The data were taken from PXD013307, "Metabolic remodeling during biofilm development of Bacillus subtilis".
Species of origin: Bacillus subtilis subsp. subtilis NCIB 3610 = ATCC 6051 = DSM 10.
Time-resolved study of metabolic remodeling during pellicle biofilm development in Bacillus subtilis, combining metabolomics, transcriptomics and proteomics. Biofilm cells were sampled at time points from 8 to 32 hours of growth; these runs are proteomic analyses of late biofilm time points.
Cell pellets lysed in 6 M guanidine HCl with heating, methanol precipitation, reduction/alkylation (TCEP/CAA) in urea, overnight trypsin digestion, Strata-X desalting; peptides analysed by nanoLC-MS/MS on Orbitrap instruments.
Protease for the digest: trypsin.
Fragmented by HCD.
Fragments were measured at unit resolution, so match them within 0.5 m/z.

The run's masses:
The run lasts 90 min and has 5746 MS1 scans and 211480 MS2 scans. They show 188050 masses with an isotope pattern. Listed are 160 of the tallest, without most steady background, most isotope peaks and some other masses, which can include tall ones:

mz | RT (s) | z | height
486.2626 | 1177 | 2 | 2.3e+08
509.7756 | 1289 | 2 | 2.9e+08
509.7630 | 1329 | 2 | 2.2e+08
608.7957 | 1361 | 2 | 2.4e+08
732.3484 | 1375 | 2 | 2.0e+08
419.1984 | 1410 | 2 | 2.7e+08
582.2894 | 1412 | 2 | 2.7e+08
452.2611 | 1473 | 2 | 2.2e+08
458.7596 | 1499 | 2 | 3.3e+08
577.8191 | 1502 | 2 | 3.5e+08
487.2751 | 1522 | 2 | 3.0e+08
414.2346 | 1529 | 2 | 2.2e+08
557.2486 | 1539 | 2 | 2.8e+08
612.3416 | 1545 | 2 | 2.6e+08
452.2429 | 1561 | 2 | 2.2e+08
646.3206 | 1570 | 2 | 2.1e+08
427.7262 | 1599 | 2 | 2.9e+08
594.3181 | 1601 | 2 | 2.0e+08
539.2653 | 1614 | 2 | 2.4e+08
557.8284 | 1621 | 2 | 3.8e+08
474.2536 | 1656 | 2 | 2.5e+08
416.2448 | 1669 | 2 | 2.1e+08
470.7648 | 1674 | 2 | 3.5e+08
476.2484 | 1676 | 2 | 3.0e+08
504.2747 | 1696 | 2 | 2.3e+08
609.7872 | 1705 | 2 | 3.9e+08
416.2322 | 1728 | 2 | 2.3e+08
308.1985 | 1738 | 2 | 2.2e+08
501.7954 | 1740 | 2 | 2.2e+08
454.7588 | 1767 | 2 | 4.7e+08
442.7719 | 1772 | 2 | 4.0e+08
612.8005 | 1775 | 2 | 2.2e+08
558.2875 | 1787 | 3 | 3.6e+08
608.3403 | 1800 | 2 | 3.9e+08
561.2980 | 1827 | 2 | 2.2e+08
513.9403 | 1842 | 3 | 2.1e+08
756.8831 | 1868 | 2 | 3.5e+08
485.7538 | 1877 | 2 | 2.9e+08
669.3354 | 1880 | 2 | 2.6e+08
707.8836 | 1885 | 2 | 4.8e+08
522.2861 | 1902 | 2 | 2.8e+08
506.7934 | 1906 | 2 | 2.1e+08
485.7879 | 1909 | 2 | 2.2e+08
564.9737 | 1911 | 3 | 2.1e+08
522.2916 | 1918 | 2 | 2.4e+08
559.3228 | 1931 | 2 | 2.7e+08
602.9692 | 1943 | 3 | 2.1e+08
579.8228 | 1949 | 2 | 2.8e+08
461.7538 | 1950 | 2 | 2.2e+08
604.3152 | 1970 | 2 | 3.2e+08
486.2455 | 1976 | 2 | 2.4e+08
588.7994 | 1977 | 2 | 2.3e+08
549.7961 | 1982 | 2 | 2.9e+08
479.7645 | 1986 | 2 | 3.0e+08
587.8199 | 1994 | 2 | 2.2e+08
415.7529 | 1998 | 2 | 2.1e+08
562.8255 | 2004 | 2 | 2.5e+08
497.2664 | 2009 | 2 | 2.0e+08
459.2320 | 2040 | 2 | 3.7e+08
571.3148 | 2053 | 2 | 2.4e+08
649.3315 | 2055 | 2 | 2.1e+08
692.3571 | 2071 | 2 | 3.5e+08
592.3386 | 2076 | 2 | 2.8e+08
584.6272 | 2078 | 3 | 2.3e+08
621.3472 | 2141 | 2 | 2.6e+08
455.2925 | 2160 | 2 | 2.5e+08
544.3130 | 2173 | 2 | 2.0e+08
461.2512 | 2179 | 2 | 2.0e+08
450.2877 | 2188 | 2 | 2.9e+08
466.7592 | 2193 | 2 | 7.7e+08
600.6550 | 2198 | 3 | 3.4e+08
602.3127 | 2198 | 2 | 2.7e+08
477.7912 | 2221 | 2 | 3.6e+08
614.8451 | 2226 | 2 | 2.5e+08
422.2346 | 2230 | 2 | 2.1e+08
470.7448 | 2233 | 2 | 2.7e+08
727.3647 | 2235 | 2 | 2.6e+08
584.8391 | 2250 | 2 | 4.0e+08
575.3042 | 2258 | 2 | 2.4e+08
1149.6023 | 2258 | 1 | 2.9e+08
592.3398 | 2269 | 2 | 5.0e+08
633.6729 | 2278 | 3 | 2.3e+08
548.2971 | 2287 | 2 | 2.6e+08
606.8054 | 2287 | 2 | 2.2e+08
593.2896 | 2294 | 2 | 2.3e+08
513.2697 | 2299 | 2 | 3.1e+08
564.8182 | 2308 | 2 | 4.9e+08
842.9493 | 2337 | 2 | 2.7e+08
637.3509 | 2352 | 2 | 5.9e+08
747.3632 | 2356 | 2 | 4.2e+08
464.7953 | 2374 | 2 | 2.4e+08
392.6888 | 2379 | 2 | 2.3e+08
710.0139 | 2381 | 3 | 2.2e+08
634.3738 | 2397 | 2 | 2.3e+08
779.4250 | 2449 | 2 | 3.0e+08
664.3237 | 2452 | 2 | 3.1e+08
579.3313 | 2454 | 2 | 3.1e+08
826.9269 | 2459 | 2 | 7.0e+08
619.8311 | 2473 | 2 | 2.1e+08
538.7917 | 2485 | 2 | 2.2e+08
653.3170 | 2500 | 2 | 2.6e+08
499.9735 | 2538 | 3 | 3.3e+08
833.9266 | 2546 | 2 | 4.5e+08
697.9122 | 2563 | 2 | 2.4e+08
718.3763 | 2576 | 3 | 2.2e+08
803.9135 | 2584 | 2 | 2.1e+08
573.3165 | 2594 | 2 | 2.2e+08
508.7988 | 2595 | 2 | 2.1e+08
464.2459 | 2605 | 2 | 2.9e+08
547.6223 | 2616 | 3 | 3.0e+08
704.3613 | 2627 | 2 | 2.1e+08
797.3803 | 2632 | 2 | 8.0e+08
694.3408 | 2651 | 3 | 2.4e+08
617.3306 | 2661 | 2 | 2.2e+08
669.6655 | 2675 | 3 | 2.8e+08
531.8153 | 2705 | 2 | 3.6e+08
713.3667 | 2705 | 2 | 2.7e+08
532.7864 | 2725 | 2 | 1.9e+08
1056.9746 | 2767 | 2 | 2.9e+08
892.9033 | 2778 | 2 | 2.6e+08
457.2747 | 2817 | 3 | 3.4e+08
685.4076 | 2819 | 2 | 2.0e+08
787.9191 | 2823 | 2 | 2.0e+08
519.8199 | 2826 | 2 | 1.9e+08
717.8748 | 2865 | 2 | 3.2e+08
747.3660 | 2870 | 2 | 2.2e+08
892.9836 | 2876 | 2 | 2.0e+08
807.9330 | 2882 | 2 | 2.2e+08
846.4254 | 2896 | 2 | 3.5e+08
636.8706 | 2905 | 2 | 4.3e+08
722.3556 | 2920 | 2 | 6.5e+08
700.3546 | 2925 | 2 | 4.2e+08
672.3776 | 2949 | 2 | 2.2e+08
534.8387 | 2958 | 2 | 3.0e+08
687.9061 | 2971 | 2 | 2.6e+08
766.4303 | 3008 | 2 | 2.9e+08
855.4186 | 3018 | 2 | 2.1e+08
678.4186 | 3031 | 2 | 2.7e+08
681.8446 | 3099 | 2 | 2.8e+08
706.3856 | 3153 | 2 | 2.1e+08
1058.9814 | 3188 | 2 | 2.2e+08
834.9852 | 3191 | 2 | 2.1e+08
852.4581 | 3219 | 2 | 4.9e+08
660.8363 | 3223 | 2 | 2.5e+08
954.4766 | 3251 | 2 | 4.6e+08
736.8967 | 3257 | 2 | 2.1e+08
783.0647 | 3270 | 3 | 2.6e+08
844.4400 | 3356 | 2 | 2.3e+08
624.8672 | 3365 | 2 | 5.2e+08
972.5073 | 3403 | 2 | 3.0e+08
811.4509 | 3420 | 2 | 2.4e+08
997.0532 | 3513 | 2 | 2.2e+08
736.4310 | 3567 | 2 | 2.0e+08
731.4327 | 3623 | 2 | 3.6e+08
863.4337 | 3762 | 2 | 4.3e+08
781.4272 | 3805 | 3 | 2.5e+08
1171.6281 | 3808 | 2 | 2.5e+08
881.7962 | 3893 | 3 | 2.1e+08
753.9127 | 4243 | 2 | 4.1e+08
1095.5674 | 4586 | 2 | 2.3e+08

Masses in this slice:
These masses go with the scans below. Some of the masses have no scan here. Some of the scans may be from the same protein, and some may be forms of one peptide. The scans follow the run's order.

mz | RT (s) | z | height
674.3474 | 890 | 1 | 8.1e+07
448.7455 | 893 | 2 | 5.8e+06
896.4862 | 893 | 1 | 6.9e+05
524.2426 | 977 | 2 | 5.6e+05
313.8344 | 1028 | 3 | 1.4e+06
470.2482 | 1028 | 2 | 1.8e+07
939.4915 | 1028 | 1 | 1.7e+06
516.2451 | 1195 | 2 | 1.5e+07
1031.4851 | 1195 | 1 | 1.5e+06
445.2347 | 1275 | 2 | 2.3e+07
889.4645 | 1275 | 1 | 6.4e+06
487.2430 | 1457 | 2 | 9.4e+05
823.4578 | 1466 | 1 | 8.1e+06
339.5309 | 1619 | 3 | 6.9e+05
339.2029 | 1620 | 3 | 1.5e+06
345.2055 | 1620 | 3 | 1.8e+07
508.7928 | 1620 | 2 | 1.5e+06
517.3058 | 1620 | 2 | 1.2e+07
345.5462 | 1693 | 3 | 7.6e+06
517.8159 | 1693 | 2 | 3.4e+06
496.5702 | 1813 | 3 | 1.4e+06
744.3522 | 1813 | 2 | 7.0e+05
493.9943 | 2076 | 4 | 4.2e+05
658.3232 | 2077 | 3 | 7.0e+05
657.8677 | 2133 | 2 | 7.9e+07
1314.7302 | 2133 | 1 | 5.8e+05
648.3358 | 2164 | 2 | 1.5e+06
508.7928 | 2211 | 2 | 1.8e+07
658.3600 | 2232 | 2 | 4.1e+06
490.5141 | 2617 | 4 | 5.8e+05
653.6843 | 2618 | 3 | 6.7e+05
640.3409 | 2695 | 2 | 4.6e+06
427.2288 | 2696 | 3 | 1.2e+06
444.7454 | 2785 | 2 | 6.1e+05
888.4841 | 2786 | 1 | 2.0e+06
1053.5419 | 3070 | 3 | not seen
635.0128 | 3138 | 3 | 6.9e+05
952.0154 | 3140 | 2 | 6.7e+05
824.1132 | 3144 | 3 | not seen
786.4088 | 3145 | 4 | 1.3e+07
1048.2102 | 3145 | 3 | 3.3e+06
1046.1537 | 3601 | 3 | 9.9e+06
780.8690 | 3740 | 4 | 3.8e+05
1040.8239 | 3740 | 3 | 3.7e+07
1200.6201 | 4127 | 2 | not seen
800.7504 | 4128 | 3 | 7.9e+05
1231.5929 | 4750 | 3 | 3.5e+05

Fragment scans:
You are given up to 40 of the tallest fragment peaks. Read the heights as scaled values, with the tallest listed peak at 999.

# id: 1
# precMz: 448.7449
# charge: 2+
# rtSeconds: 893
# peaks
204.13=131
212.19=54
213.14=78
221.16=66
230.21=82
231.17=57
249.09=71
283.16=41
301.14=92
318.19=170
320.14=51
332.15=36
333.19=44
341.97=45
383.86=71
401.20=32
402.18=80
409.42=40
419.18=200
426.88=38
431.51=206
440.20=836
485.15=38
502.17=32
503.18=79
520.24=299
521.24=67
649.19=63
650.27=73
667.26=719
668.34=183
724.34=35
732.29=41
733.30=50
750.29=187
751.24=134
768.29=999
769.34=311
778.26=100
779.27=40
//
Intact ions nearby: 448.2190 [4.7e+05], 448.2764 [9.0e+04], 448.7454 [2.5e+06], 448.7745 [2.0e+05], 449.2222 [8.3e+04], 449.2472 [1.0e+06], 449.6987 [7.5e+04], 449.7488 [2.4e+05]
Fragment assignments:
- 204.13: y(2)
- 318.19: y(3)
- 419.18: y(4)
- 520.24: y(5)
- 667.26: y(6)
- 768.29: y(7)
- 230.21: b(2)
- 750.29: b(7)
- 301.14: y(3)-NH3
- 401.20: y(4)-H2O
- 402.18: y(4)-NH3
- 502.17: y(5)-H2O
- 503.18: y(5)-NH3
- 650.27: y(6)-NH3
- 212.19: b(2)-H2O
- 213.14: b(2)-NH3
- 732.29: b(7)-H2O
- 733.30: b(7)-NH3
- 521.24: y(5) M+1
- 668.34: y(6) M+1
- 769.34: y(7) M+1
Proposed peptide: KTFTTNGK
Est. probability: 99%

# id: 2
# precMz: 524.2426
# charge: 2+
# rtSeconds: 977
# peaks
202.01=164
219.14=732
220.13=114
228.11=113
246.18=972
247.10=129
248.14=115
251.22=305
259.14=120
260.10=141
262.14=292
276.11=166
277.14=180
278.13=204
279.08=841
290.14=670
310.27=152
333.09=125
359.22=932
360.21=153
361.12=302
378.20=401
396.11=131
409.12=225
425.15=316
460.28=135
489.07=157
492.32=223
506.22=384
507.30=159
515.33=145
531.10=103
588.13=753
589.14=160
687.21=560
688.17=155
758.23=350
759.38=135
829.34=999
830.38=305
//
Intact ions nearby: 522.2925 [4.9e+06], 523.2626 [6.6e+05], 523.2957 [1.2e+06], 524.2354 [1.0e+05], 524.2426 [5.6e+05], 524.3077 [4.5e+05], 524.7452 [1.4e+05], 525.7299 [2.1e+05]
Fragment assignments:
- 359.22: y(3)
- 531.10: y(5)
- 588.13: y(6)
- 687.21: y(7)
- 758.23: y(8)
- 829.34: y(9)
- 219.14: b(2)
- 290.14: b(3)
- 361.12: b(4)
- 460.28: b(5)
- 333.09: a(4)
- 262.14: y(2) or a(3)
- 515.33: precursor-H2O++
- 360.21: y(3) M+1
- 589.14: y(6) M+1
- 688.17: y(7) M+1
- 759.38: y(8) M+1
- 830.38: y(9) M+1
Proposed peptide: AM(ox)AAVGGDPDK
Est. probability: 99%

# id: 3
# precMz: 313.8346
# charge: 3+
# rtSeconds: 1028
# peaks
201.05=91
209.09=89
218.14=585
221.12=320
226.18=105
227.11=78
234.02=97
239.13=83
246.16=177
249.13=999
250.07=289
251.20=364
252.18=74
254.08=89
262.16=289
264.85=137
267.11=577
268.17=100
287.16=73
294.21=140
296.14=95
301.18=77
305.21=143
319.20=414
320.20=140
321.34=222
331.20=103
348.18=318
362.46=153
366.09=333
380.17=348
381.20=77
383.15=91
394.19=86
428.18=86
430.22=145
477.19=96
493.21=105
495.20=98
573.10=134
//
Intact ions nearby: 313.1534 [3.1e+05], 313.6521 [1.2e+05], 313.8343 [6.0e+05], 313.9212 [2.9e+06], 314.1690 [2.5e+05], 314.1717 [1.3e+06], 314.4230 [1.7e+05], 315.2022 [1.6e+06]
Fragment assignments:
- 218.14: y(2)
- 331.20: y(3)
- 267.11: b(2)
- 366.09: b(3)
- 495.20: b(4)
- 305.21: b(5)++
- 348.18: b(3)-H2O
- 477.19: b(4)-H2O
- 239.13: a(2) or b(4)-H2O++
Proposed peptide: EHVENLAK
Est. probability: 99%

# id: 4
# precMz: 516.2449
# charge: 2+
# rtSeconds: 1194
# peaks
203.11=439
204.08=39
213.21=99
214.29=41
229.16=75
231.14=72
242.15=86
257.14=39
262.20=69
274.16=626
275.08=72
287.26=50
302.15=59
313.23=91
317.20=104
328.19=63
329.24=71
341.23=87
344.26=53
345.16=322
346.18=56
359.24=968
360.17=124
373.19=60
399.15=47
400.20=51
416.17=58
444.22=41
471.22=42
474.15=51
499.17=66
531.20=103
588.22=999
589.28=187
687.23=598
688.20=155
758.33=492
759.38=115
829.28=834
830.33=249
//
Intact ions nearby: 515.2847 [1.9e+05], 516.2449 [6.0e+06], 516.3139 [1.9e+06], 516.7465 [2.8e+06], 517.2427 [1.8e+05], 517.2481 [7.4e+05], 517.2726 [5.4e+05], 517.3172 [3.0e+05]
Against scan 2, the neutral mass is about 16.00 Da lighter. Recurring here: that scan's y(3), y(5), y(6), y(7), y(8) and y(9). Moved by the same mass: that scan's b(2) to 203.11, b(3) to 274.16, b(4) to 345.16, b(5) to 444.22.
Fragment assignments:
- 262.20: y(2)
- 359.24: y(3)
- 474.15: y(4)
- 531.20: y(5)
- 588.22: y(6)
- 687.23: y(7)
- 344.26: y(7)++
- 758.33: y(8)
- 829.28: y(9)
- 203.11: b(2)
- 274.16: b(3)
- 345.16: b(4)
- 444.22: b(5)
- 341.23: y(3)-H2O
- 317.20: a(4)
- 416.17: a(5)
- 360.17: y(3) M+1
- 589.28: y(6) M+1
- 688.20: y(7) M+1
- 759.38: y(8) M+1
- 830.33: y(9) M+1
Proposed peptide: AMAAVGGDPDK
Est. probability: 99%

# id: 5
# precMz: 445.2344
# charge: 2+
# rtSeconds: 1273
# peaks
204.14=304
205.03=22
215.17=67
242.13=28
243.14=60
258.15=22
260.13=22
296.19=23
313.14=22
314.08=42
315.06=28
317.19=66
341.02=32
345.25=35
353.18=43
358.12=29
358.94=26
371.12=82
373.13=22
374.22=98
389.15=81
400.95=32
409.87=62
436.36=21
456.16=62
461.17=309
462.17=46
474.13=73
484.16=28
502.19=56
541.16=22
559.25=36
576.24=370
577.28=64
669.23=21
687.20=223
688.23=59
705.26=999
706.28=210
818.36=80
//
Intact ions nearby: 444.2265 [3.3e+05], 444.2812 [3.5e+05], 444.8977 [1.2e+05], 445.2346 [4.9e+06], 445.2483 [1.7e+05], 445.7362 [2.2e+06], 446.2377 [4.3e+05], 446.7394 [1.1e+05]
Fragment assignments:
- 204.14: y(2)
- 317.19: y(3)
- 374.22: y(4)
- 461.17: y(5)
- 576.24: y(6)
- 705.26: y(7)
- 353.18: y(7)++
- 818.36: y(8)
- 314.08: b(3)
- 559.25: y(6)-NH3
- 687.20: y(7)-H2O
- 296.19: b(3)-H2O
- 462.17: y(5) M+1
- 577.28: y(6) M+1
- 706.28: y(7) M+1
Proposed peptide: ALEDSGIGK
Est. probability: 99%

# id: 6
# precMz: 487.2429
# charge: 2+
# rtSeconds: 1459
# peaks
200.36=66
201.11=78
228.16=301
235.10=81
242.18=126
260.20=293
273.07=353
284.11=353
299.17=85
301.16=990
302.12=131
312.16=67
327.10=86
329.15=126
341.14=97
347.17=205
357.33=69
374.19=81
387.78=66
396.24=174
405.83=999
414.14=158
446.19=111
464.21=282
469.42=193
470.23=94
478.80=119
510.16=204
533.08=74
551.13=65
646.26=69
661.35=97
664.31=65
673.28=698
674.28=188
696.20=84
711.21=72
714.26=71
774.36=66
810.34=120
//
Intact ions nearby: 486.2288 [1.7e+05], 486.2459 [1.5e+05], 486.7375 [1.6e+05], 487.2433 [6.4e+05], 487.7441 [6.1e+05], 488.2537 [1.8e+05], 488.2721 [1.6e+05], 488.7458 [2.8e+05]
Fragment assignments:
- 260.20: y(2)
- 347.17: y(3)
- 510.16: y(4)
- 673.28: y(5)
- 810.34: y(6)
- 405.83: y(6)++
- 301.16: b(2)
- 464.21: b(3)
- 714.26: b(5)
- 414.14: b(6)++
- 242.18: y(2)-H2O
- 329.15: y(3)-H2O
- 446.19: b(3)-H2O
- 696.20: b(5)-H2O
- 273.07: a(2)
- 674.28: y(5) M+1
Proposed peptide: YHYYSLK
Est. probability: 99%

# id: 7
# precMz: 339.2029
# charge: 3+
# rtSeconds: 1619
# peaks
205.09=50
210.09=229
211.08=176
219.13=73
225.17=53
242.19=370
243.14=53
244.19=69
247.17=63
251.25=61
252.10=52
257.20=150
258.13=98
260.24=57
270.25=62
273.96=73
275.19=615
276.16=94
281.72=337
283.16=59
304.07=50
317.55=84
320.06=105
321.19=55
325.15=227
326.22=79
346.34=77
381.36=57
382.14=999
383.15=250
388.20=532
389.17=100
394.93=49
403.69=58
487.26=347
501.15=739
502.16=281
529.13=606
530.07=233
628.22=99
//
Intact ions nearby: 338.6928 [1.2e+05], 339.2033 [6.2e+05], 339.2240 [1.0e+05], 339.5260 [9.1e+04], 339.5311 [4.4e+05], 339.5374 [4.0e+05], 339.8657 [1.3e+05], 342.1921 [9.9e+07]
Fragment assignments:
- 275.19: y(2)
- 388.20: y(3)
- 487.26: y(4)
- 244.19: y(4)++
- 317.55: y(5)++
- 346.34: y(6)++
- 325.15: b(3)
- 382.14: b(4)
- 529.13: b(5)
- 628.22: b(6)
- 257.20: y(2)-H2O
- 210.09: b(2)-H2O
- 383.15: b(4) M+1
- 389.17: y(3) M+1
- 530.07: b(5) M+1
Proposed peptide: QVD(-h2o)GFVIKK
Est. probability: 70%
Alternative assignments: another sequence or form (30%)

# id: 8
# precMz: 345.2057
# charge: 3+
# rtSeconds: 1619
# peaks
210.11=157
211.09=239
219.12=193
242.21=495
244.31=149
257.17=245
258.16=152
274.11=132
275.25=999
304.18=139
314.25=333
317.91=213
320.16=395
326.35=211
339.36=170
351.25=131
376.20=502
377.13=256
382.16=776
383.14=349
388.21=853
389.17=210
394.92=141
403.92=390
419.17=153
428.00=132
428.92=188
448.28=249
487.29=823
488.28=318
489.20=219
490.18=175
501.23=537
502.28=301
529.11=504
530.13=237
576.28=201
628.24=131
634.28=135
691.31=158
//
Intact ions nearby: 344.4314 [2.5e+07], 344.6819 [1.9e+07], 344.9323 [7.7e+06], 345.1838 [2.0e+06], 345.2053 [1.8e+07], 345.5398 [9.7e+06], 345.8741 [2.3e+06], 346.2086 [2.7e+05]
Fragment assignments:
- 275.25: y(2)
- 388.21: y(3)
- 487.29: y(4)
- 244.31: y(4)++
- 634.28: y(5)
- 317.91: y(5)++
- 691.31: y(6)
- 403.92: y(7)++
- 274.11: b(5)++
- 257.17: y(2)-H2O
- 210.11: b(2)-H2O
- 211.09: b(2)-NH3
- 339.36: precursor-H2O+++
- 389.17: y(3) M+1
- 488.28: y(4) M+1
Proposed peptide: QVDGFVIKK
Est. probability: 99%

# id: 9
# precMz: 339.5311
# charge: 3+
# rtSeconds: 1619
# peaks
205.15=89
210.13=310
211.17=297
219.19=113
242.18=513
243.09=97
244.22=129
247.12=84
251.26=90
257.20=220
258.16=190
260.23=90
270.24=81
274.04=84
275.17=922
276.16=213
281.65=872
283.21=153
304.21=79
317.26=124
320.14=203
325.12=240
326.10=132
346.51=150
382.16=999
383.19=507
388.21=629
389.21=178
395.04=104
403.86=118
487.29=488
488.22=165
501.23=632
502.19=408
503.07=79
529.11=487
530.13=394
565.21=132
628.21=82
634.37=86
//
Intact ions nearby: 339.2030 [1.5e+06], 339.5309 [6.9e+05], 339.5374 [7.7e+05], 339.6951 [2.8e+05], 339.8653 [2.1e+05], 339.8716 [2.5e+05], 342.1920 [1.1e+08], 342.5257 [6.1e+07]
Against scan 8, the neutral mass is about 17.02 Da lighter. Recurring here: that scan's y(2), y(3), y(4), y(4)++, y(5) and y(7)++.
Fragment assignments:
- 275.17: y(2)
- 388.21: y(3)
- 487.29: y(4)
- 244.22: y(4)++
- 634.37: y(5)
- 346.51: y(6)++
- 403.86: y(7)++
- 389.21: y(3) M+1
- 488.22: y(4) M+1
Proposed peptide: (pyro)-QVDGFVIKK
Est. probability: 99%

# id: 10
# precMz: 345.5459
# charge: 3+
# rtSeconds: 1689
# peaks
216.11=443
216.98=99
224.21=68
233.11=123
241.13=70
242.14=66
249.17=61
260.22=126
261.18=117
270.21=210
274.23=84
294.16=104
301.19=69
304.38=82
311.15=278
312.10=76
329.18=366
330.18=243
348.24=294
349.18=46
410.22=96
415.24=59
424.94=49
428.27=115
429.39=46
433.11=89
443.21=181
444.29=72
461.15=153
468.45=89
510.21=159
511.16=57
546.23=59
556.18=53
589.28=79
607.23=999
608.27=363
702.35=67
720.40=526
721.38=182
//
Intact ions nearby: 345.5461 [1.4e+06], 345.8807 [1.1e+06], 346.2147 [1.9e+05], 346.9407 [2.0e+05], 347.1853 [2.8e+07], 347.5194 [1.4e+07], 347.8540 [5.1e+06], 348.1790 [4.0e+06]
Fragment assignments:
- 260.22: y(2)
- 510.21: y(4)
- 607.23: y(5)
- 304.38: y(5)++
- 720.40: y(6)
- 424.94: y(7)++
- 468.45: y(8)++
- 428.27: b(4)
- 329.18: y(3)-H2O
- 589.28: y(5)-H2O
- 702.35: y(6)-H2O
- 410.22: b(4)-H2O
- 429.39: b(4) M+1
- 511.16: y(4) M+1
- 608.27: y(5) M+1
- 721.38: y(6) M+1
Proposed peptide: VSKLPYSIK
Est. probability: 99%

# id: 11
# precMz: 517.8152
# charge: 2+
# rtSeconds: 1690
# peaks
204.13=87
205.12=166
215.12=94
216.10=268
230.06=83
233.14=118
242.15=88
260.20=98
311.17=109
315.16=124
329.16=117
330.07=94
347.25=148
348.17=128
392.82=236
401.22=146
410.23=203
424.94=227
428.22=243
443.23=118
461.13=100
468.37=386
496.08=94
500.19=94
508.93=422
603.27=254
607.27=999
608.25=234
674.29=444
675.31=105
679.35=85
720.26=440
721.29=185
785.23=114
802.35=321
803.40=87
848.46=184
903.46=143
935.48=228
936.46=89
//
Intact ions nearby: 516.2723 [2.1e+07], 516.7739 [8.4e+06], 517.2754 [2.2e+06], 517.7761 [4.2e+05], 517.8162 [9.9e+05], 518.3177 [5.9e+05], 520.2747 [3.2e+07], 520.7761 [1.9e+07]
Same neutral mass as scan 10, at another charge and at about the same time. Recurring here: scan 10's b(4), y(2), y(5), y(6), y(7)++ and y(8)++.
Fragment assignments:
- 260.20: y(2)
- 347.25: y(3)
- 607.27: y(5)
- 720.26: y(6)
- 848.46: y(7)
- 424.94: y(7)++
- 935.48: y(8)
- 468.37: y(8)++
- 315.16: b(3)
- 428.22: b(4)
- 242.15: y(2)-H2O
- 329.16: y(3)-H2O
- 410.23: b(4)-H2O
- 508.93: precursor-H2O++
- 608.25: y(5) M+1
- 721.29: y(6) M+1
- 936.46: y(8) M+1
Proposed peptide: VSKLPYSIK
Est. probability: 99%

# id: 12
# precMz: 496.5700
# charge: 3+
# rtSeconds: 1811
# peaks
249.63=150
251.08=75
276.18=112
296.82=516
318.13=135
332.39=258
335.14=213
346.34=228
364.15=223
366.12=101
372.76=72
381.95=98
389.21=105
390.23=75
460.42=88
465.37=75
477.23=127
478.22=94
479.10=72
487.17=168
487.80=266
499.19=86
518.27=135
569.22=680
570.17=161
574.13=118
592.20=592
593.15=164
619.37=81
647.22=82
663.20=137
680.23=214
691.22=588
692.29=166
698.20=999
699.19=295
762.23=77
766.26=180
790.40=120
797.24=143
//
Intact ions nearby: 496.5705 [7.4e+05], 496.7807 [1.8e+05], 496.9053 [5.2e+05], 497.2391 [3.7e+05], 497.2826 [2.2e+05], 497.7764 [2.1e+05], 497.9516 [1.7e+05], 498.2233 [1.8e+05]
Fragment assignments:
- 335.14: y(2)
- 249.63: y(3)++
- 569.22: y(4)
- 698.20: y(5)
- 797.24: y(6)
- 364.15: b(3)
- 477.23: b(4)
- 592.20: b(5)
- 296.82: b(5)++
- 691.22: b(6)
- 346.34: b(6)++
- 790.40: b(7)
- 460.42: b(8)++
- 318.13: y(2)-NH3
- 680.23: y(5)-H2O
- 570.17: y(4) M+1
- 593.15: b(5) M+1
- 692.29: b(6) M+1
- 699.19: y(5) M+1
Proposed peptide: PEHIDVVEAYC(cam)R
Est. probability: 99%

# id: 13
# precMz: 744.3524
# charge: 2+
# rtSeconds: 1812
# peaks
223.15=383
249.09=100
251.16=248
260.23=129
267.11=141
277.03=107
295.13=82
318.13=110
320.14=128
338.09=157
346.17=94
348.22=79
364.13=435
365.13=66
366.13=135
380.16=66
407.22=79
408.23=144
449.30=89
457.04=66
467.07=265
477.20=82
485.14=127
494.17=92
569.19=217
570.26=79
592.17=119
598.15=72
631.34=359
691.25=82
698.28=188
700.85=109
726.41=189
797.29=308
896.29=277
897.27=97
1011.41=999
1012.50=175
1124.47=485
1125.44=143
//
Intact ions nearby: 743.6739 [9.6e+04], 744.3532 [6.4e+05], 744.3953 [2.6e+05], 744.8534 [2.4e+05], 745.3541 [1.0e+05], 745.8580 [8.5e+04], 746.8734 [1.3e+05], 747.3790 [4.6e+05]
The same neutral mass as scan 12, at another charge and at about the same time. Shared peaks include scan 12's b(3), b(4), b(5), b(6), y(4), y(5) and y(6).
Fragment assignments:
- 569.19: y(4)
- 698.28: y(5)
- 797.29: y(6)
- 896.29: y(7)
- 1011.41: y(8)
- 1124.47: y(9)
- 631.34: y(10)++
- 364.13: b(3)
- 477.20: b(4)
- 592.17: b(5)
- 691.25: b(6)
- 318.13: y(2)-NH3
- 346.17: b(3)-H2O or b(6)++
- 365.13: b(3) M+1
- 570.26: y(4) M+1
- 897.27: y(7) M+1
- 1012.50: y(8) M+1
- 1125.44: y(9) M+1
Proposed peptide: PEHIDVVEAYC(cam)R
Est. probability: 99%

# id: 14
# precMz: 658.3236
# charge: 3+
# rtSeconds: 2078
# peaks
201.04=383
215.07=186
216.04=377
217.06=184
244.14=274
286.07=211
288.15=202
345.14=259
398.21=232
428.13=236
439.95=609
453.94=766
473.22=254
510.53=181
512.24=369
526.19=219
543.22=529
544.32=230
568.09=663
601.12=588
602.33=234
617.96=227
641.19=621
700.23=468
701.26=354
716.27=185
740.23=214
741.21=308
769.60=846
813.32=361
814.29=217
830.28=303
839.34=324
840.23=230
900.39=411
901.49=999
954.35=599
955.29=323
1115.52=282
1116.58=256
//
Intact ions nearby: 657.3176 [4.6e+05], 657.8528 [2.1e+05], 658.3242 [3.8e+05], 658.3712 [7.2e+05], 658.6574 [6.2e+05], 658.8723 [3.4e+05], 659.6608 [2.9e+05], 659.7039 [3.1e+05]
Fragment assignments:
- 512.24: y(4)
- 641.19: y(5)
- 740.23: y(6)
- 839.34: y(7)
- 954.35: y(8)
- 716.27: y(12)++
- 215.07: b(2)
- 428.13: b(4)
- 543.22: b(5)
- 453.94: b(8)++
- 900.39: b(16)++
- 526.19: b(5)-NH3
- 244.14: a(3)
- 568.09: y(14)+++ or b(10)++
- 544.32: b(5) M+1
- 955.29: y(8) M+1
Proposed peptide: LTGRDPEHIDVVEAYCR
Est. probability: 99%

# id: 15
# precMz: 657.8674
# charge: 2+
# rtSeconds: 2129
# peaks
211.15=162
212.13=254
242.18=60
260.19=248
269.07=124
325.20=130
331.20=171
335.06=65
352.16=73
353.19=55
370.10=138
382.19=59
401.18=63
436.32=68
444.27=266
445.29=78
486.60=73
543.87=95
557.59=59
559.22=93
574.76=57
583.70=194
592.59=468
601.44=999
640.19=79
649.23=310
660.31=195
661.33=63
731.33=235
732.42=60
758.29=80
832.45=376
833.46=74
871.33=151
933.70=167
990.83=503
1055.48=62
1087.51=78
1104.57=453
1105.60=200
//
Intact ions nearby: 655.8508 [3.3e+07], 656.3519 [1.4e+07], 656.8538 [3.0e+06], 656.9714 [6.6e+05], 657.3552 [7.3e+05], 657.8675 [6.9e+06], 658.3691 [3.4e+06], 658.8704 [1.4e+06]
Fragment assignments:
- 260.19: y(2)
- 331.20: y(3)
- 444.27: y(4)
- 559.22: y(5)
- 660.31: y(6)
- 731.33: y(7)
- 832.45: y(8)
- 1104.57: y(11)
- 601.44: y(12)++
- 211.15: b(2)
- 325.20: b(3)
- 382.19: b(4)
- 871.33: b(9)
- 1055.48: b(11)
- 242.18: y(2)-H2O
- 1087.51: y(11)-NH3
- 543.87: y(11)-H2O++
- 649.23: precursor-H2O++
- 445.29: y(4) M+1
- 661.33: y(6) M+1
- 732.42: y(7) M+1
- 833.46: y(8) M+1
- 1105.60: y(11) M+1
Proposed peptide: LPNGTTATDLALK
Est. probability: 99%

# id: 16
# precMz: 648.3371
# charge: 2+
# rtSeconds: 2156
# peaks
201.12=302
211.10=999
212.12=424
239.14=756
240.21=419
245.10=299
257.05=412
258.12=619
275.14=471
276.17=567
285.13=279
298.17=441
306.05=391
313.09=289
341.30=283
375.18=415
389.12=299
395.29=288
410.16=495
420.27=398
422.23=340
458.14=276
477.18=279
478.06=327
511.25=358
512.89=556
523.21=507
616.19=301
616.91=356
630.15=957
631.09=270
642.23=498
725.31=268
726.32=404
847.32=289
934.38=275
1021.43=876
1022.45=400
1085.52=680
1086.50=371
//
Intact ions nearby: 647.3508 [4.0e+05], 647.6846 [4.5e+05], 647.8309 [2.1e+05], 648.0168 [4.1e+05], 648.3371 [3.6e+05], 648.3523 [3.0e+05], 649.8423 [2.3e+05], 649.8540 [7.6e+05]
Fragment assignments:
- 275.14: y(2)
- 422.23: y(3)
- 523.21: y(4)
- 1085.52: y(9)
- 211.10: b(2)
- 298.17: b(3)
- 1021.43: b(9)
- 341.30: a(4)
- 1022.45: b(9) M+1
- 1086.50: y(9) M+1
Proposed peptide: PLSAM(ox)QETFKK
Est. probability: 98%

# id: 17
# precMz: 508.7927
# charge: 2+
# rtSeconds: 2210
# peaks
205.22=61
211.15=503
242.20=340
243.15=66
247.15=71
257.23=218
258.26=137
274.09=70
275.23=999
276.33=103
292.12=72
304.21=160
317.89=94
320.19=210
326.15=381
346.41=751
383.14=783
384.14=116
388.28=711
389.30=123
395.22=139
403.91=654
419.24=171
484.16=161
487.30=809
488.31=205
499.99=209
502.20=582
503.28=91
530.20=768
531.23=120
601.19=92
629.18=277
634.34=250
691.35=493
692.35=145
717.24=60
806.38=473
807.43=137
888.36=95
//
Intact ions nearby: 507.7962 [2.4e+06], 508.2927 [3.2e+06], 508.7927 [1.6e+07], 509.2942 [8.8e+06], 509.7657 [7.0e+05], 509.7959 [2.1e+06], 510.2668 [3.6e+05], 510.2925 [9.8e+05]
The same neutral mass as scan 9, at another charge, but 10 min later. The peaks in common include scan 9's y(2), y(3), y(4), y(5), y(6)++ and y(7)++.
Fragment assignments:
- 275.23: y(2)
- 388.28: y(3)
- 487.30: y(4)
- 634.34: y(5)
- 317.89: y(5)++
- 691.35: y(6)
- 346.41: y(6)++
- 806.38: y(7)
- 403.91: y(7)++
- 211.15: b(2)
- 326.15: b(3)
- 383.14: b(4)
- 530.20: b(5)
- 629.18: b(6)
- 257.23: y(2)-H2O
- 499.99: precursor-H2O++
- 384.14: b(4) M+1
- 389.30: y(3) M+1
- 488.31: y(4) M+1
- 531.23: b(5) M+1
- 692.35: y(6) M+1
- 807.43: y(7) M+1
Proposed peptide: (pyro)-QVDGFVIKK
Est. probability: 99%

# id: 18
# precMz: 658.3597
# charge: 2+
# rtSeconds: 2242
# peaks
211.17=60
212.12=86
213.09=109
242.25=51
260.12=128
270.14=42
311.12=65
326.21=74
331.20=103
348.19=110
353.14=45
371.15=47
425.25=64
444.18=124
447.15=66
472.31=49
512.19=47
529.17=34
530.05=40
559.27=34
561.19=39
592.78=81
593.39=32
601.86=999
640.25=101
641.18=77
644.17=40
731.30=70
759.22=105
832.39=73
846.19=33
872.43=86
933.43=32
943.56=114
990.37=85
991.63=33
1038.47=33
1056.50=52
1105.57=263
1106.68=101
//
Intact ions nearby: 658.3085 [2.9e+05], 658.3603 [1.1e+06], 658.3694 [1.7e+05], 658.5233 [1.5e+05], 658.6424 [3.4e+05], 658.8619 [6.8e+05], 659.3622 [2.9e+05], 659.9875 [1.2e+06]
Compared with scan 15, this peptide measures about 0.98 Da heavier. The peaks in common include scan 15's b(2), y(2), y(3), y(4), y(5), y(7), y(8) and y(12)++.
Fragment assignments:
- 260.12: y(2)
- 331.20: y(3)
- 444.18: y(4)
- 559.27: y(5)
- 731.30: y(7)
- 832.39: y(8)
- 933.43: y(9)
- 990.37: y(10)
- 1105.57: y(11)
- 601.86: y(12)++
- 211.17: b(2)
- 326.21: b(3)
- 872.43: b(9)
- 1056.50: b(11)
- 242.25: y(2)-H2O
- 592.78: y(12)-H2O++
- 1038.47: b(11)-H2O
- 1106.68: y(11) M+1
Proposed peptide: LPN(deam)GTTATDLALK
Est. probability: 99%

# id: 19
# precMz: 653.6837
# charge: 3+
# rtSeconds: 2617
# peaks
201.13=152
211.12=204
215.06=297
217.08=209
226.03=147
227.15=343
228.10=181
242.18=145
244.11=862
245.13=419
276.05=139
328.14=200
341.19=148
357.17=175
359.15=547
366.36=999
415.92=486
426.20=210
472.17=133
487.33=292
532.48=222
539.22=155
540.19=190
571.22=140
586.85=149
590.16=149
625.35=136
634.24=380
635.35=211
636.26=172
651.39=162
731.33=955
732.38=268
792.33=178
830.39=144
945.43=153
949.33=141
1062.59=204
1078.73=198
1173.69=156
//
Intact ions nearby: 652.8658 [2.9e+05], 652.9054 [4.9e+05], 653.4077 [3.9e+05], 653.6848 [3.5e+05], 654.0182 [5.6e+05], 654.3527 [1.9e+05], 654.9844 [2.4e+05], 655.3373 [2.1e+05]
Fragment assignments:
- 359.15: y(3)
- 487.33: y(4)
- 634.24: y(5)
- 731.33: y(6)
- 366.36: y(6)++
- 830.39: y(7)
- 945.43: y(8)
- 1173.69: y(10)
- 651.39: y(11)++
- 539.22: y(14)+++
- 244.11: b(2)
- 341.19: y(3)-H2O
- 226.03: b(2)-H2O
- 415.92: y(7)++ or b(4)
- 732.38: y(6) M+1
Proposed peptide: WGTAELKDIDVPFKPSR
Est. probability: 99%

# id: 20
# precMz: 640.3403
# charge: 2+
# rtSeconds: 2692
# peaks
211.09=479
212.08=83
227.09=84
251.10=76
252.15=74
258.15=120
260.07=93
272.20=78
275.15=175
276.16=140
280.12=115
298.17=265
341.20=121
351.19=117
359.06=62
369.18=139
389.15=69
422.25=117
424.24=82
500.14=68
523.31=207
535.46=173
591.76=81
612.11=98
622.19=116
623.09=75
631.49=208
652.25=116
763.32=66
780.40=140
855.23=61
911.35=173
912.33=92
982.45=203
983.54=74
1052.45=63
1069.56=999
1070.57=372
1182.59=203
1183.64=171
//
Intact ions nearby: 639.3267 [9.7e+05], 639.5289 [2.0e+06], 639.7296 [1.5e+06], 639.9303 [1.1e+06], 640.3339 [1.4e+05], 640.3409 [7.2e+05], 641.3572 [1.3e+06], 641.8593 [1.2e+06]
Relative to scan 16, this peptide measures about 15.99 Da lighter. Shared peaks include that scan's b(2), b(3), y(2), y(3) and y(4). Shifted by that mass: that scan's y(9) to 1069.56.
Fragment assignments:
- 275.15: y(2)
- 422.25: y(3)
- 523.31: y(4)
- 652.25: y(5)
- 780.40: y(6)
- 911.35: y(7)
- 982.45: y(8)
- 1069.56: y(9)
- 535.46: y(9)++
- 1182.59: y(10)
- 591.76: y(10)++
- 211.09: b(2)
- 298.17: b(3)
- 369.18: b(4)
- 500.14: b(5)
- 258.15: y(2)-NH3
- 763.32: y(6)-NH3
- 1052.45: y(9)-NH3
- 280.12: b(3)-H2O
- 351.19: b(4)-H2O
- 341.20: a(4)
- 631.49: precursor-H2O++
- 912.33: y(7) M+1
- 983.54: y(8) M+1
- 1070.57: y(9) M+1
- 1183.64: y(10) M+1
Proposed peptide: PLSAMQETFKK
Est. probability: 99%

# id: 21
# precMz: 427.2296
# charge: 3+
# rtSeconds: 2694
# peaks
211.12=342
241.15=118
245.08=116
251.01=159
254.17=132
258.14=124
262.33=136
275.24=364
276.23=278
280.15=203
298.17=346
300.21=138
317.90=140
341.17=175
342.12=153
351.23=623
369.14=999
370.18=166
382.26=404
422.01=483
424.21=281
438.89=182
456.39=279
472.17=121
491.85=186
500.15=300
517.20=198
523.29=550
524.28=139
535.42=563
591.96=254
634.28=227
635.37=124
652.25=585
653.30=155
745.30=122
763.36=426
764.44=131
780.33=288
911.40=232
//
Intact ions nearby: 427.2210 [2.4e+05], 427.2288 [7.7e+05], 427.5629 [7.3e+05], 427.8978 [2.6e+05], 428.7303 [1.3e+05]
The same neutral mass as scan 20, in a different charge state and at about the same time. Recurring here: that scan's b(5), y(2), y(4), y(5), y(6), y(7), y(9)++ and y(10)++.
Fragment assignments:
- 275.24: y(2)
- 523.29: y(4)
- 262.33: y(4)++
- 652.25: y(5)
- 780.33: y(6)
- 911.40: y(7)
- 456.39: y(7)++
- 491.85: y(8)++
- 535.42: y(9)++
- 591.96: y(10)++
- 211.12: b(2)
- 298.17: b(3)
- 369.14: b(4)
- 500.15: b(5)
- 258.14: y(2)-NH3
- 634.28: y(5)-H2O
- 280.15: b(3)-H2O
- 341.17: a(4)
- 370.18: b(4) M+1
- 524.28: y(4) M+1
- 635.37: y(5)-H2O M+1
- 653.30: y(5) M+1
Proposed peptide: PLSAMQETFKK
Est. probability: 99%

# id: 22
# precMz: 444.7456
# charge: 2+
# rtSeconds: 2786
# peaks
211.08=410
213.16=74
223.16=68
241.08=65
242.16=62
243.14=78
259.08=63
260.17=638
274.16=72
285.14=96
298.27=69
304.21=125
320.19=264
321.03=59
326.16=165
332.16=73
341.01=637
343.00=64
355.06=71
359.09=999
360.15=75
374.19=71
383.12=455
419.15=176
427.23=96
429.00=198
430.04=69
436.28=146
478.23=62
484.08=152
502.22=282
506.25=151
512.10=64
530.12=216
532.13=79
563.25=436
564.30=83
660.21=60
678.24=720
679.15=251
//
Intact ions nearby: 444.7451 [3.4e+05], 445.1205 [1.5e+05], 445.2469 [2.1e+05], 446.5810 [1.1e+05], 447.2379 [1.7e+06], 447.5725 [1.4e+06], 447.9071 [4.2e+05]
Compared with scan 17, this peptide measures about 128.09 Da lighter. Shared peaks include that scan's b(2), b(3), b(4) and b(5). Moved by the same mass: scan 17's y(3) to 260.17 (y(2) here), y(4) to 359.09 (y(3) here), y(5) to 506.25 (y(4) here), y(6) to 563.25 (y(5) here), y(7) to 678.24 (y(6) here).
Fragment assignments:
- 260.17: y(2)
- 359.09: y(3)
- 506.25: y(4)
- 563.25: y(5)
- 678.24: y(6)
- 211.08: b(2)
- 326.16: b(3)
- 383.12: b(4)
- 530.12: b(5)
- 243.14: y(2)-NH3
- 660.21: y(6)-H2O
- 512.10: b(5)-H2O
- 355.06: a(4)
- 360.15: y(3) M+1
- 564.30: y(5) M+1
- 679.15: y(6) M+1
Proposed peptide: (pyro)-QVDGFVIK
Est. probability: 99%

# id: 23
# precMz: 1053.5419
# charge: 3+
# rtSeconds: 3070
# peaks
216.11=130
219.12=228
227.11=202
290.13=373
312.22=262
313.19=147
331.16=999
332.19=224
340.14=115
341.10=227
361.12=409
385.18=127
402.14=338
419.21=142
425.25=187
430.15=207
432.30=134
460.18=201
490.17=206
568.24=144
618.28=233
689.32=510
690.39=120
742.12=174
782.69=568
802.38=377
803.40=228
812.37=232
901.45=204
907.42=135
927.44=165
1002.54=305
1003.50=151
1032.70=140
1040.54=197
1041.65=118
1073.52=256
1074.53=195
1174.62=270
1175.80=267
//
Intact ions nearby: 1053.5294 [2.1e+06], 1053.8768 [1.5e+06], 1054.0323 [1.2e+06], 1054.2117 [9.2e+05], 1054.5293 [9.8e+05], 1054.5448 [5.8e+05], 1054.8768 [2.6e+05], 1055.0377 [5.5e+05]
Compared with scan 2, the neutral mass is about 2111.13 Da heavier. Recurring here: scan 2's b(2), b(3) and b(5).
Fragment assignments:
- 812.37: y(7)
- 927.44: y(8)
- 1040.54: y(9)
- 782.69: y(14)++
- 219.12: b(2)
- 290.13: b(3)
- 460.18: b(5)
- 689.32: b(8)
- 901.45: b(10)
- 742.12: b(15)++
- 361.12: b(4) or y(3)
- 690.39: b(8) M+1
- 1041.65: y(9) M+1
Proposed peptide: AM(ox)AAVGGDPDKINPEIPVDLVIDHSVQVDK
Est. probability: 90%

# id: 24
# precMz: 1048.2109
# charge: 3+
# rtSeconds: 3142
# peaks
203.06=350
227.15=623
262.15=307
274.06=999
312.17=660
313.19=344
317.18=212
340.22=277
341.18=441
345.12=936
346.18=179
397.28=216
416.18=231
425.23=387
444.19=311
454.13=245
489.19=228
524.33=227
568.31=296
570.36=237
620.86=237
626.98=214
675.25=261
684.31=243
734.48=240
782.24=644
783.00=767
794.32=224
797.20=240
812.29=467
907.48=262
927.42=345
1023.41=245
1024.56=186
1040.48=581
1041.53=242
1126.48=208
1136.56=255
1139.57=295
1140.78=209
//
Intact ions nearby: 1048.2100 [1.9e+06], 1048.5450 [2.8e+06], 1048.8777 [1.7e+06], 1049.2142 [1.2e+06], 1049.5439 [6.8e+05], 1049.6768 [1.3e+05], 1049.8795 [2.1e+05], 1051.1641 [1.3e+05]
Compared with scan 23, this peptide measures about 15.99 Da lighter. The peaks in common include that scan's y(7), y(8) and y(9). Shifted by that mass: that scan's b(2) to 203.06, b(3) to 274.06, b(5) to 444.19.
Fragment assignments:
- 262.15: y(2)
- 489.19: y(4)
- 675.25: y(6)
- 812.29: y(7)
- 927.42: y(8)
- 1040.48: y(9)
- 1139.57: y(10)
- 626.98: y(11)++
- 684.31: y(12)++
- 203.06: b(2)
- 274.06: b(3)
- 345.12: b(4)
- 444.19: b(5)
- 1126.48: b(12)
- 620.86: b(13)++
- 794.32: y(7)-H2O
- 1023.41: y(9)-NH3
- 416.18: a(5)
- 570.36: y(10)++ or y(5)-H2O
- 1024.56: y(9)-NH3 M+1
- 1041.53: y(9) M+1
Proposed peptide: AMAAVGGDPDKINPEIPVDLVIDHSVQVDK
Est. probability: 99%

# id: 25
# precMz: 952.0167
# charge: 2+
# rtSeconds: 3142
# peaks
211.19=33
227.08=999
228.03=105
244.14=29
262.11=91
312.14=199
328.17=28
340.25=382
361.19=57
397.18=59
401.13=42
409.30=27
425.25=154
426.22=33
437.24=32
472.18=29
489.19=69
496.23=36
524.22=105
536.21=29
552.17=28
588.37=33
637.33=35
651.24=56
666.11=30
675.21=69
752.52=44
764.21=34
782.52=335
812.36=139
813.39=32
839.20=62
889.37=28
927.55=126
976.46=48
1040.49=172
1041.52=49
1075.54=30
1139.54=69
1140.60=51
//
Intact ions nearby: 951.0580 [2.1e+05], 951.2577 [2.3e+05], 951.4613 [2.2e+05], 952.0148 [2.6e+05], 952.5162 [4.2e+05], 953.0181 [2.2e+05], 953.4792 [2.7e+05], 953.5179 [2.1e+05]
Compared with scan 24, this peptide measures about 1239.59 Da lighter. Recurring here: that scan's y(2), y(4), y(7), y(8), y(9) and y(10).
Fragment assignments:
- 262.11: y(2)
- 361.19: y(3)
- 489.19: y(4)
- 588.37: y(5)
- 812.36: y(7)
- 927.55: y(8)
- 1040.49: y(9)
- 1139.54: y(10)
- 782.52: y(14)++
- 227.08: b(2)
- 340.25: b(3)
- 437.24: b(4)
- 536.21: b(5)
- 651.24: b(6)
- 976.46: b(9)
- 244.14: y(2)-H2O
- 472.18: y(4)-NH3
- 312.14: a(3)
- 409.30: a(4)
- 813.39: y(7) M+1
- 1041.52: y(9) M+1
- 1140.60: y(10) M+1
Proposed peptide: PEIPVDLVIDHSVQVDK
Est. probability: 99%

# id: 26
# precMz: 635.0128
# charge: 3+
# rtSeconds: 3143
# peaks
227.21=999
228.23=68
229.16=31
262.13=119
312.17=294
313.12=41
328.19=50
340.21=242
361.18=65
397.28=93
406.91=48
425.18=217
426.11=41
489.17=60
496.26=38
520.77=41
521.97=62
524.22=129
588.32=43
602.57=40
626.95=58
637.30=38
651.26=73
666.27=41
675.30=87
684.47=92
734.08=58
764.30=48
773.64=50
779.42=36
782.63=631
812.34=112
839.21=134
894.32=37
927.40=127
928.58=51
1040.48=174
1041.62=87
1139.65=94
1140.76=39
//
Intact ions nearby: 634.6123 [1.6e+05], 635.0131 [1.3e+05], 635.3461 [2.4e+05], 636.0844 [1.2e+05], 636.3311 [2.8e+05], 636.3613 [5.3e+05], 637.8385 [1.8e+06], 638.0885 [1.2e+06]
The same neutral mass as scan 25, at another charge and at about the same time. The peaks in common include scan 25's y(3), y(4), y(5), y(7), y(8), y(9), y(10) and y(14)++.
Fragment assignments:
- 262.13: y(2)
- 361.18: y(3)
- 489.17: y(4)
- 588.32: y(5)
- 675.30: y(6)
- 812.34: y(7)
- 406.91: y(7)++
- 927.40: y(8)
- 1040.48: y(9)
- 520.77: y(9)++
- 1139.65: y(10)
- 626.95: y(11)++
- 684.47: y(12)++
- 734.08: y(13)++
- 782.63: y(14)++
- 839.21: y(15)++
- 227.21: b(2)
- 340.21: b(3)
- 651.26: b(6)
- 764.30: b(7)
- 312.17: a(3)
- 928.58: y(8) M+1
- 1041.62: y(9) M+1
- 1140.76: y(10) M+1
Proposed peptide: PEIPVDLVIDHSVQVDK
Est. probability: 99%

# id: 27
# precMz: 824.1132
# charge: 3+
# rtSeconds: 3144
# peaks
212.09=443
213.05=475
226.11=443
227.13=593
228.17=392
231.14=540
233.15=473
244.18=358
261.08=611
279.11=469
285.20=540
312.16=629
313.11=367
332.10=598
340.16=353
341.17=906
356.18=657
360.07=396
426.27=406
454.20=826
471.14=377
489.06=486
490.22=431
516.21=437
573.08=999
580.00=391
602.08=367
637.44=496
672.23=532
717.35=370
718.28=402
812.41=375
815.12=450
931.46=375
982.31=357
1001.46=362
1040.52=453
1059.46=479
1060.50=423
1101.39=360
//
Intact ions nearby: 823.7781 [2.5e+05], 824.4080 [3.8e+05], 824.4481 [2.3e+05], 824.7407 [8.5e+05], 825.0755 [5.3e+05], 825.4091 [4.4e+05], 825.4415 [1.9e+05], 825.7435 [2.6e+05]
Fragment assignments:
- 812.41: y(7)
- 1040.52: y(9)
- 213.05: b(2)
- 341.17: b(3)
- 454.20: b(4)
Proposed peptide: PDKINPEIPVDLVIDHSVQVDK
Est. probability: 40%
Alternative assignments: another sequence or form (60%)

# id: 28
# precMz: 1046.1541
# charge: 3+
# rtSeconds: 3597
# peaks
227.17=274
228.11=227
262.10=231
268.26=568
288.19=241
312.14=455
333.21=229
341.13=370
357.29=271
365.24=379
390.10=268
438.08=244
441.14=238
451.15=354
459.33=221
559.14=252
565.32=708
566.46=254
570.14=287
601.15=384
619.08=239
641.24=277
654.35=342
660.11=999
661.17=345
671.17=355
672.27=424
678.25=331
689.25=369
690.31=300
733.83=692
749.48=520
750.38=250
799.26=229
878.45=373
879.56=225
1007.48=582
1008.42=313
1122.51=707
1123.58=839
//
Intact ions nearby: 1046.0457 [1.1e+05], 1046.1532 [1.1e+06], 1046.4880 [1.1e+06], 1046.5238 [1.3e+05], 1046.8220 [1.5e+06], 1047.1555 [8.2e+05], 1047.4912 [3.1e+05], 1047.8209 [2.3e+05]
Fragment assignments:
- 288.19: y(2)
- 451.15: y(3)
- 565.32: y(4)
- 678.25: y(5)
- 749.48: y(6)
- 878.45: y(7)
- 1007.48: y(8)
- 1122.51: y(9)
- 357.29: b(4)
- 689.25: b(7)
- 672.27: b(7)-NH3
- 566.46: y(4) M+1
- 750.38: y(6) M+1
- 879.56: y(7) M+1
- 1008.42: y(8) M+1
Proposed peptide: ATIANM(ox)APEYGATC(cam)GFFPVDEEALNYLR
Est. probability: 90%

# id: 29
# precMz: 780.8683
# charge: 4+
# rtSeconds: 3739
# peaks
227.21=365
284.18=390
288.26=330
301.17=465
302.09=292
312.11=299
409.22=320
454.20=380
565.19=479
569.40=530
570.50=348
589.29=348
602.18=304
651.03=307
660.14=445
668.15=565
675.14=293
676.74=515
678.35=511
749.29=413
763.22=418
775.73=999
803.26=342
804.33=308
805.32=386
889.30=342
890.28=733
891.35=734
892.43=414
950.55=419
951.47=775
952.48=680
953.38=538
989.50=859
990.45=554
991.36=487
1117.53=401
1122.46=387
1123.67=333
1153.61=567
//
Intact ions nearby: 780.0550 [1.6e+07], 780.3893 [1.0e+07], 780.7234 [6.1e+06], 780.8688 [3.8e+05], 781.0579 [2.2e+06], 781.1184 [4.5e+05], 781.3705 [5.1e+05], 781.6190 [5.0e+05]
Relative to scan 28, the neutral mass is about 16.00 Da lighter. Recurring here: that scan's y(2), y(4), y(5), y(6) and y(9).
Fragment assignments:
- 288.26: y(2)
- 565.19: y(4)
- 678.35: y(5)
- 749.29: y(6)
- 1122.46: y(9)
- 602.18: b(6)
- 950.55: b(18)++
Proposed peptide: ATIANMAPEYGATC(cam)GFFPVDEEALNYLR
Est. probability: 90%

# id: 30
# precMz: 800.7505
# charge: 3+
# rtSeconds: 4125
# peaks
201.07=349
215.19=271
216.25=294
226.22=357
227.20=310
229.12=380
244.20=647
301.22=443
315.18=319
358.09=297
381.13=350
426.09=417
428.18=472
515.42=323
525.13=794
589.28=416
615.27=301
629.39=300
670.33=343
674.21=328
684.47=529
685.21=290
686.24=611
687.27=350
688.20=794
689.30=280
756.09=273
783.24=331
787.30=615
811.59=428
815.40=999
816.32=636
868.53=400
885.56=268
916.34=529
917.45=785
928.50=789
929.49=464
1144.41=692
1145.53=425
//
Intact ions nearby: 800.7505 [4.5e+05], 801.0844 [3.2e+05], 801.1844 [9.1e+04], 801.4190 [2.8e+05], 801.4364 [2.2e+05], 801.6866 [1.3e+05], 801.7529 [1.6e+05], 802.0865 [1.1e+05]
Fragment assignments:
- 244.20: y(2)
- 301.22: y(3)
- 615.27: y(6)
- 815.40: y(8)
- 928.50: y(9)
- 589.28: b(5)
- 688.20: b(6)
- 787.30: b(7)
- 916.34: b(8)
- 1144.41: b(10)
- 226.22: b(2) or y(2)-H2O
- 686.24: y(7) or y(13)++
- 689.30: b(6) M+1
- 816.32: y(8) M+1
- 929.49: y(9) M+1
- 1145.53: b(10) M+1
Proposed peptide: PQFTDVVEIDLSQIEANLSGPK
Est. probability: 99%

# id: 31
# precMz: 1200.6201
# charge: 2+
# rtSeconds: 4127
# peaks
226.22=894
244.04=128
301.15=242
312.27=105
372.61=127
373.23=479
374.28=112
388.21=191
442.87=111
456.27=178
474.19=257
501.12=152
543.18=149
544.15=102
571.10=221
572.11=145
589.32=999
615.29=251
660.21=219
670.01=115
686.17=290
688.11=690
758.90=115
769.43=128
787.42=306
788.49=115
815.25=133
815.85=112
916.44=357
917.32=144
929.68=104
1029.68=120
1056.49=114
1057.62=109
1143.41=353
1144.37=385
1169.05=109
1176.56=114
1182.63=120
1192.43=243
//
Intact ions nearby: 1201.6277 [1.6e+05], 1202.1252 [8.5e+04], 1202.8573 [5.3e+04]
Same neutral mass as scan 30, at another charge and at about the same time. Recurring here: that scan's b(6), b(7), b(8), b(10), y(2), y(3), y(6) and y(8).
Fragment assignments:
- 244.04: y(2)
- 301.15: y(3)
- 388.21: y(4)
- 501.12: y(5)
- 615.29: y(6)
- 815.25: y(8)
- 1056.49: y(10)
- 1143.41: y(11)
- 373.23: b(3)
- 474.19: b(4)
- 589.32: b(5)
- 688.11: b(6)
- 787.42: b(7)
- 916.44: b(8)
- 1029.68: b(9)
- 1144.37: b(10)
- 456.27: b(4)-H2O
- 571.10: b(5)-H2O
- 769.43: b(7)-H2O
- 660.21: a(6)
- 226.22: b(2) or y(2)-H2O
- 686.17: y(7) or y(13)++
- 374.28: b(3) M+1
- 788.49: b(7) M+1
- 917.32: b(8) M+1
Proposed peptide: PQFTDVVEIDLSQIEANLSGPK
Est. probability: 99%

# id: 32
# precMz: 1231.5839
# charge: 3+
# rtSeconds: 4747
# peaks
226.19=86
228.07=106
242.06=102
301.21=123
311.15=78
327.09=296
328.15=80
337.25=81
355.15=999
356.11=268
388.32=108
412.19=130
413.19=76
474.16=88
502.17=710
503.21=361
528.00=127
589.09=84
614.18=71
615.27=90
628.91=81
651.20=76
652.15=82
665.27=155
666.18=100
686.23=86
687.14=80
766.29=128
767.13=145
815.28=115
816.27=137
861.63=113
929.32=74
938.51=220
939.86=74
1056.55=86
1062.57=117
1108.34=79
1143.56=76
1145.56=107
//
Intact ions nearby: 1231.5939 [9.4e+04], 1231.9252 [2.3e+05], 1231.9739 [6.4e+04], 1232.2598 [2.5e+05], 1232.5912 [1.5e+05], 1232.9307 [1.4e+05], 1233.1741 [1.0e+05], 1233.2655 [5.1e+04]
Fragment assignments:
- 301.21: y(3)
- 388.32: y(4)
- 615.27: y(6)
- 815.28: y(8)
- 1056.55: y(10)
- 1143.56: y(11)
- 628.91: y(12)++
- 242.06: b(3)
- 355.15: b(4)
- 502.17: b(5)
- 665.27: b(6)
- 766.29: b(7)
- 226.19: y(2)-H2O
- 327.09: a(4)
- 474.16: a(5)
- 686.23: y(7) or y(13)++
- 356.11: b(4) M+1
Proposed peptide: SN(-nh3)GLFYTPDAEDPQFTDVVEIDLSQIEANLSGPK
Est. probability: 35%
Alternative assignments: another sequence or form (65%)

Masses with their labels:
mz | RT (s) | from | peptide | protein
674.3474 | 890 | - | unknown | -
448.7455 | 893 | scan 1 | KTFTTNGK | citB
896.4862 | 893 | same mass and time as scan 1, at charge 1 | KTFTTNGK | citB
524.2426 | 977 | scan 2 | AM(ox)AAVGGDPDK | citB
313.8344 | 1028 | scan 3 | EHVENLAK | citB
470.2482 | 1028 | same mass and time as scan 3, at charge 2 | EHVENLAK | citB
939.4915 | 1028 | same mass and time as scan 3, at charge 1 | EHVENLAK | citB
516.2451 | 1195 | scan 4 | AMAAVGGDPDK | citB
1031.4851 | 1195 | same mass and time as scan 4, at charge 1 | AMAAVGGDPDK | citB
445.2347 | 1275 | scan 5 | ALEDSGIGK | citB
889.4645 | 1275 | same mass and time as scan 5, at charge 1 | ALEDSGIGK | citB
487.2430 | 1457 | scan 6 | YHYYSLK | citB
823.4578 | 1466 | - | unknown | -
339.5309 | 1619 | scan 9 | (pyro)-QVDGFVIKK | citB
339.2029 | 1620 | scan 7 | QVD(-h2o)GFVIKK (uncertain) | citB, if the peptide is right
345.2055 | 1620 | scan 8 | QVDGFVIKK | citB
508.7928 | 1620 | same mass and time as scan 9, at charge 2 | (pyro)-QVDGFVIKK | citB
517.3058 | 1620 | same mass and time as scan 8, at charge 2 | QVDGFVIKK | citB
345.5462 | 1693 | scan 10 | VSKLPYSIK | citB
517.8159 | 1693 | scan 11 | VSKLPYSIK | citB
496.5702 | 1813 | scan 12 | PEHIDVVEAYC(cam)R | citB
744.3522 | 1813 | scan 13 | PEHIDVVEAYC(cam)R | citB
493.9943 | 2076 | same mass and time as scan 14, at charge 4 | LTGRDPEHIDVVEAYCR | citB
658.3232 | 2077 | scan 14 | LTGRDPEHIDVVEAYCR | citB
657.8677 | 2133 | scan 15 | LPNGTTATDLALK | citB
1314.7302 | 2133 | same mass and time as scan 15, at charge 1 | LPNGTTATDLALK | citB
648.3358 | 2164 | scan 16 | PLSAM(ox)QETFKK | citB
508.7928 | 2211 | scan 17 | (pyro)-QVDGFVIKK | citB
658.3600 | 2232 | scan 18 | LPN(deam)GTTATDLALK | citB
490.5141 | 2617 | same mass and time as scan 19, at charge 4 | WGTAELKDIDVPFKPSR | citB
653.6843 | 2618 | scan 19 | WGTAELKDIDVPFKPSR | citB
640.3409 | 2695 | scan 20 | PLSAMQETFKK | citB
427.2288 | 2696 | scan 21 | PLSAMQETFKK | citB
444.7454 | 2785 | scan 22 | (pyro)-QVDGFVIK | citB
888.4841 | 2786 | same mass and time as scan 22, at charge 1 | (pyro)-QVDGFVIK | citB
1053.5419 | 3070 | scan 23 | AM(ox)AAVGGDPDKINPEIPVDLVIDHSVQVDK | citB
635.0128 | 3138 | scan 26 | PEIPVDLVIDHSVQVDK | citB
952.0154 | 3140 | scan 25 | PEIPVDLVIDHSVQVDK | citB
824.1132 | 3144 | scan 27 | PDKINPEIPVDLVIDHSVQVDK (only a guess) | citB, if the peptide is right
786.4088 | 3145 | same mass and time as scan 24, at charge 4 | AMAAVGGDPDKINPEIPVDLVIDHSVQVDK | citB
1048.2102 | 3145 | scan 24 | AMAAVGGDPDKINPEIPVDLVIDHSVQVDK | citB
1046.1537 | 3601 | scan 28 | ATIANM(ox)APEYGATC(cam)GFFPVDEEALNYLR | citB
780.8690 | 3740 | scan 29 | ATIANMAPEYGATC(cam)GFFPVDEEALNYLR | citB
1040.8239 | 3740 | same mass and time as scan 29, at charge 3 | ATIANMAPEYGATC(cam)GFFPVDEEALNYLR | citB
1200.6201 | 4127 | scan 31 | PQFTDVVEIDLSQIEANLSGPK | citB
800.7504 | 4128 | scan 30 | PQFTDVVEIDLSQIEANLSGPK | citB
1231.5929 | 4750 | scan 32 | SN(-nh3)GLFYTPDAEDPQFTDVVEIDLSQIEANLSGPK (only a guess) | citB, if the peptide is right

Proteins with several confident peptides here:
- Scans 1, 2, 3, 4, 5, 6, 8, 9, 10, 11, 12, 13, 14, 15, 16, 17, 18, 19, 20, 21, 22, 23, 24, 25, 26, 28, 29, 30 and 31: 17 peptides of Aconitate hydratase A (citB, P09339). These scans cover residues 17-24, 26-50, 59-92, 113-142, 265-277, 308-352, 365-386 and 393-403 of its 909 residues. Scans 7, 27 and 32 may belong here too.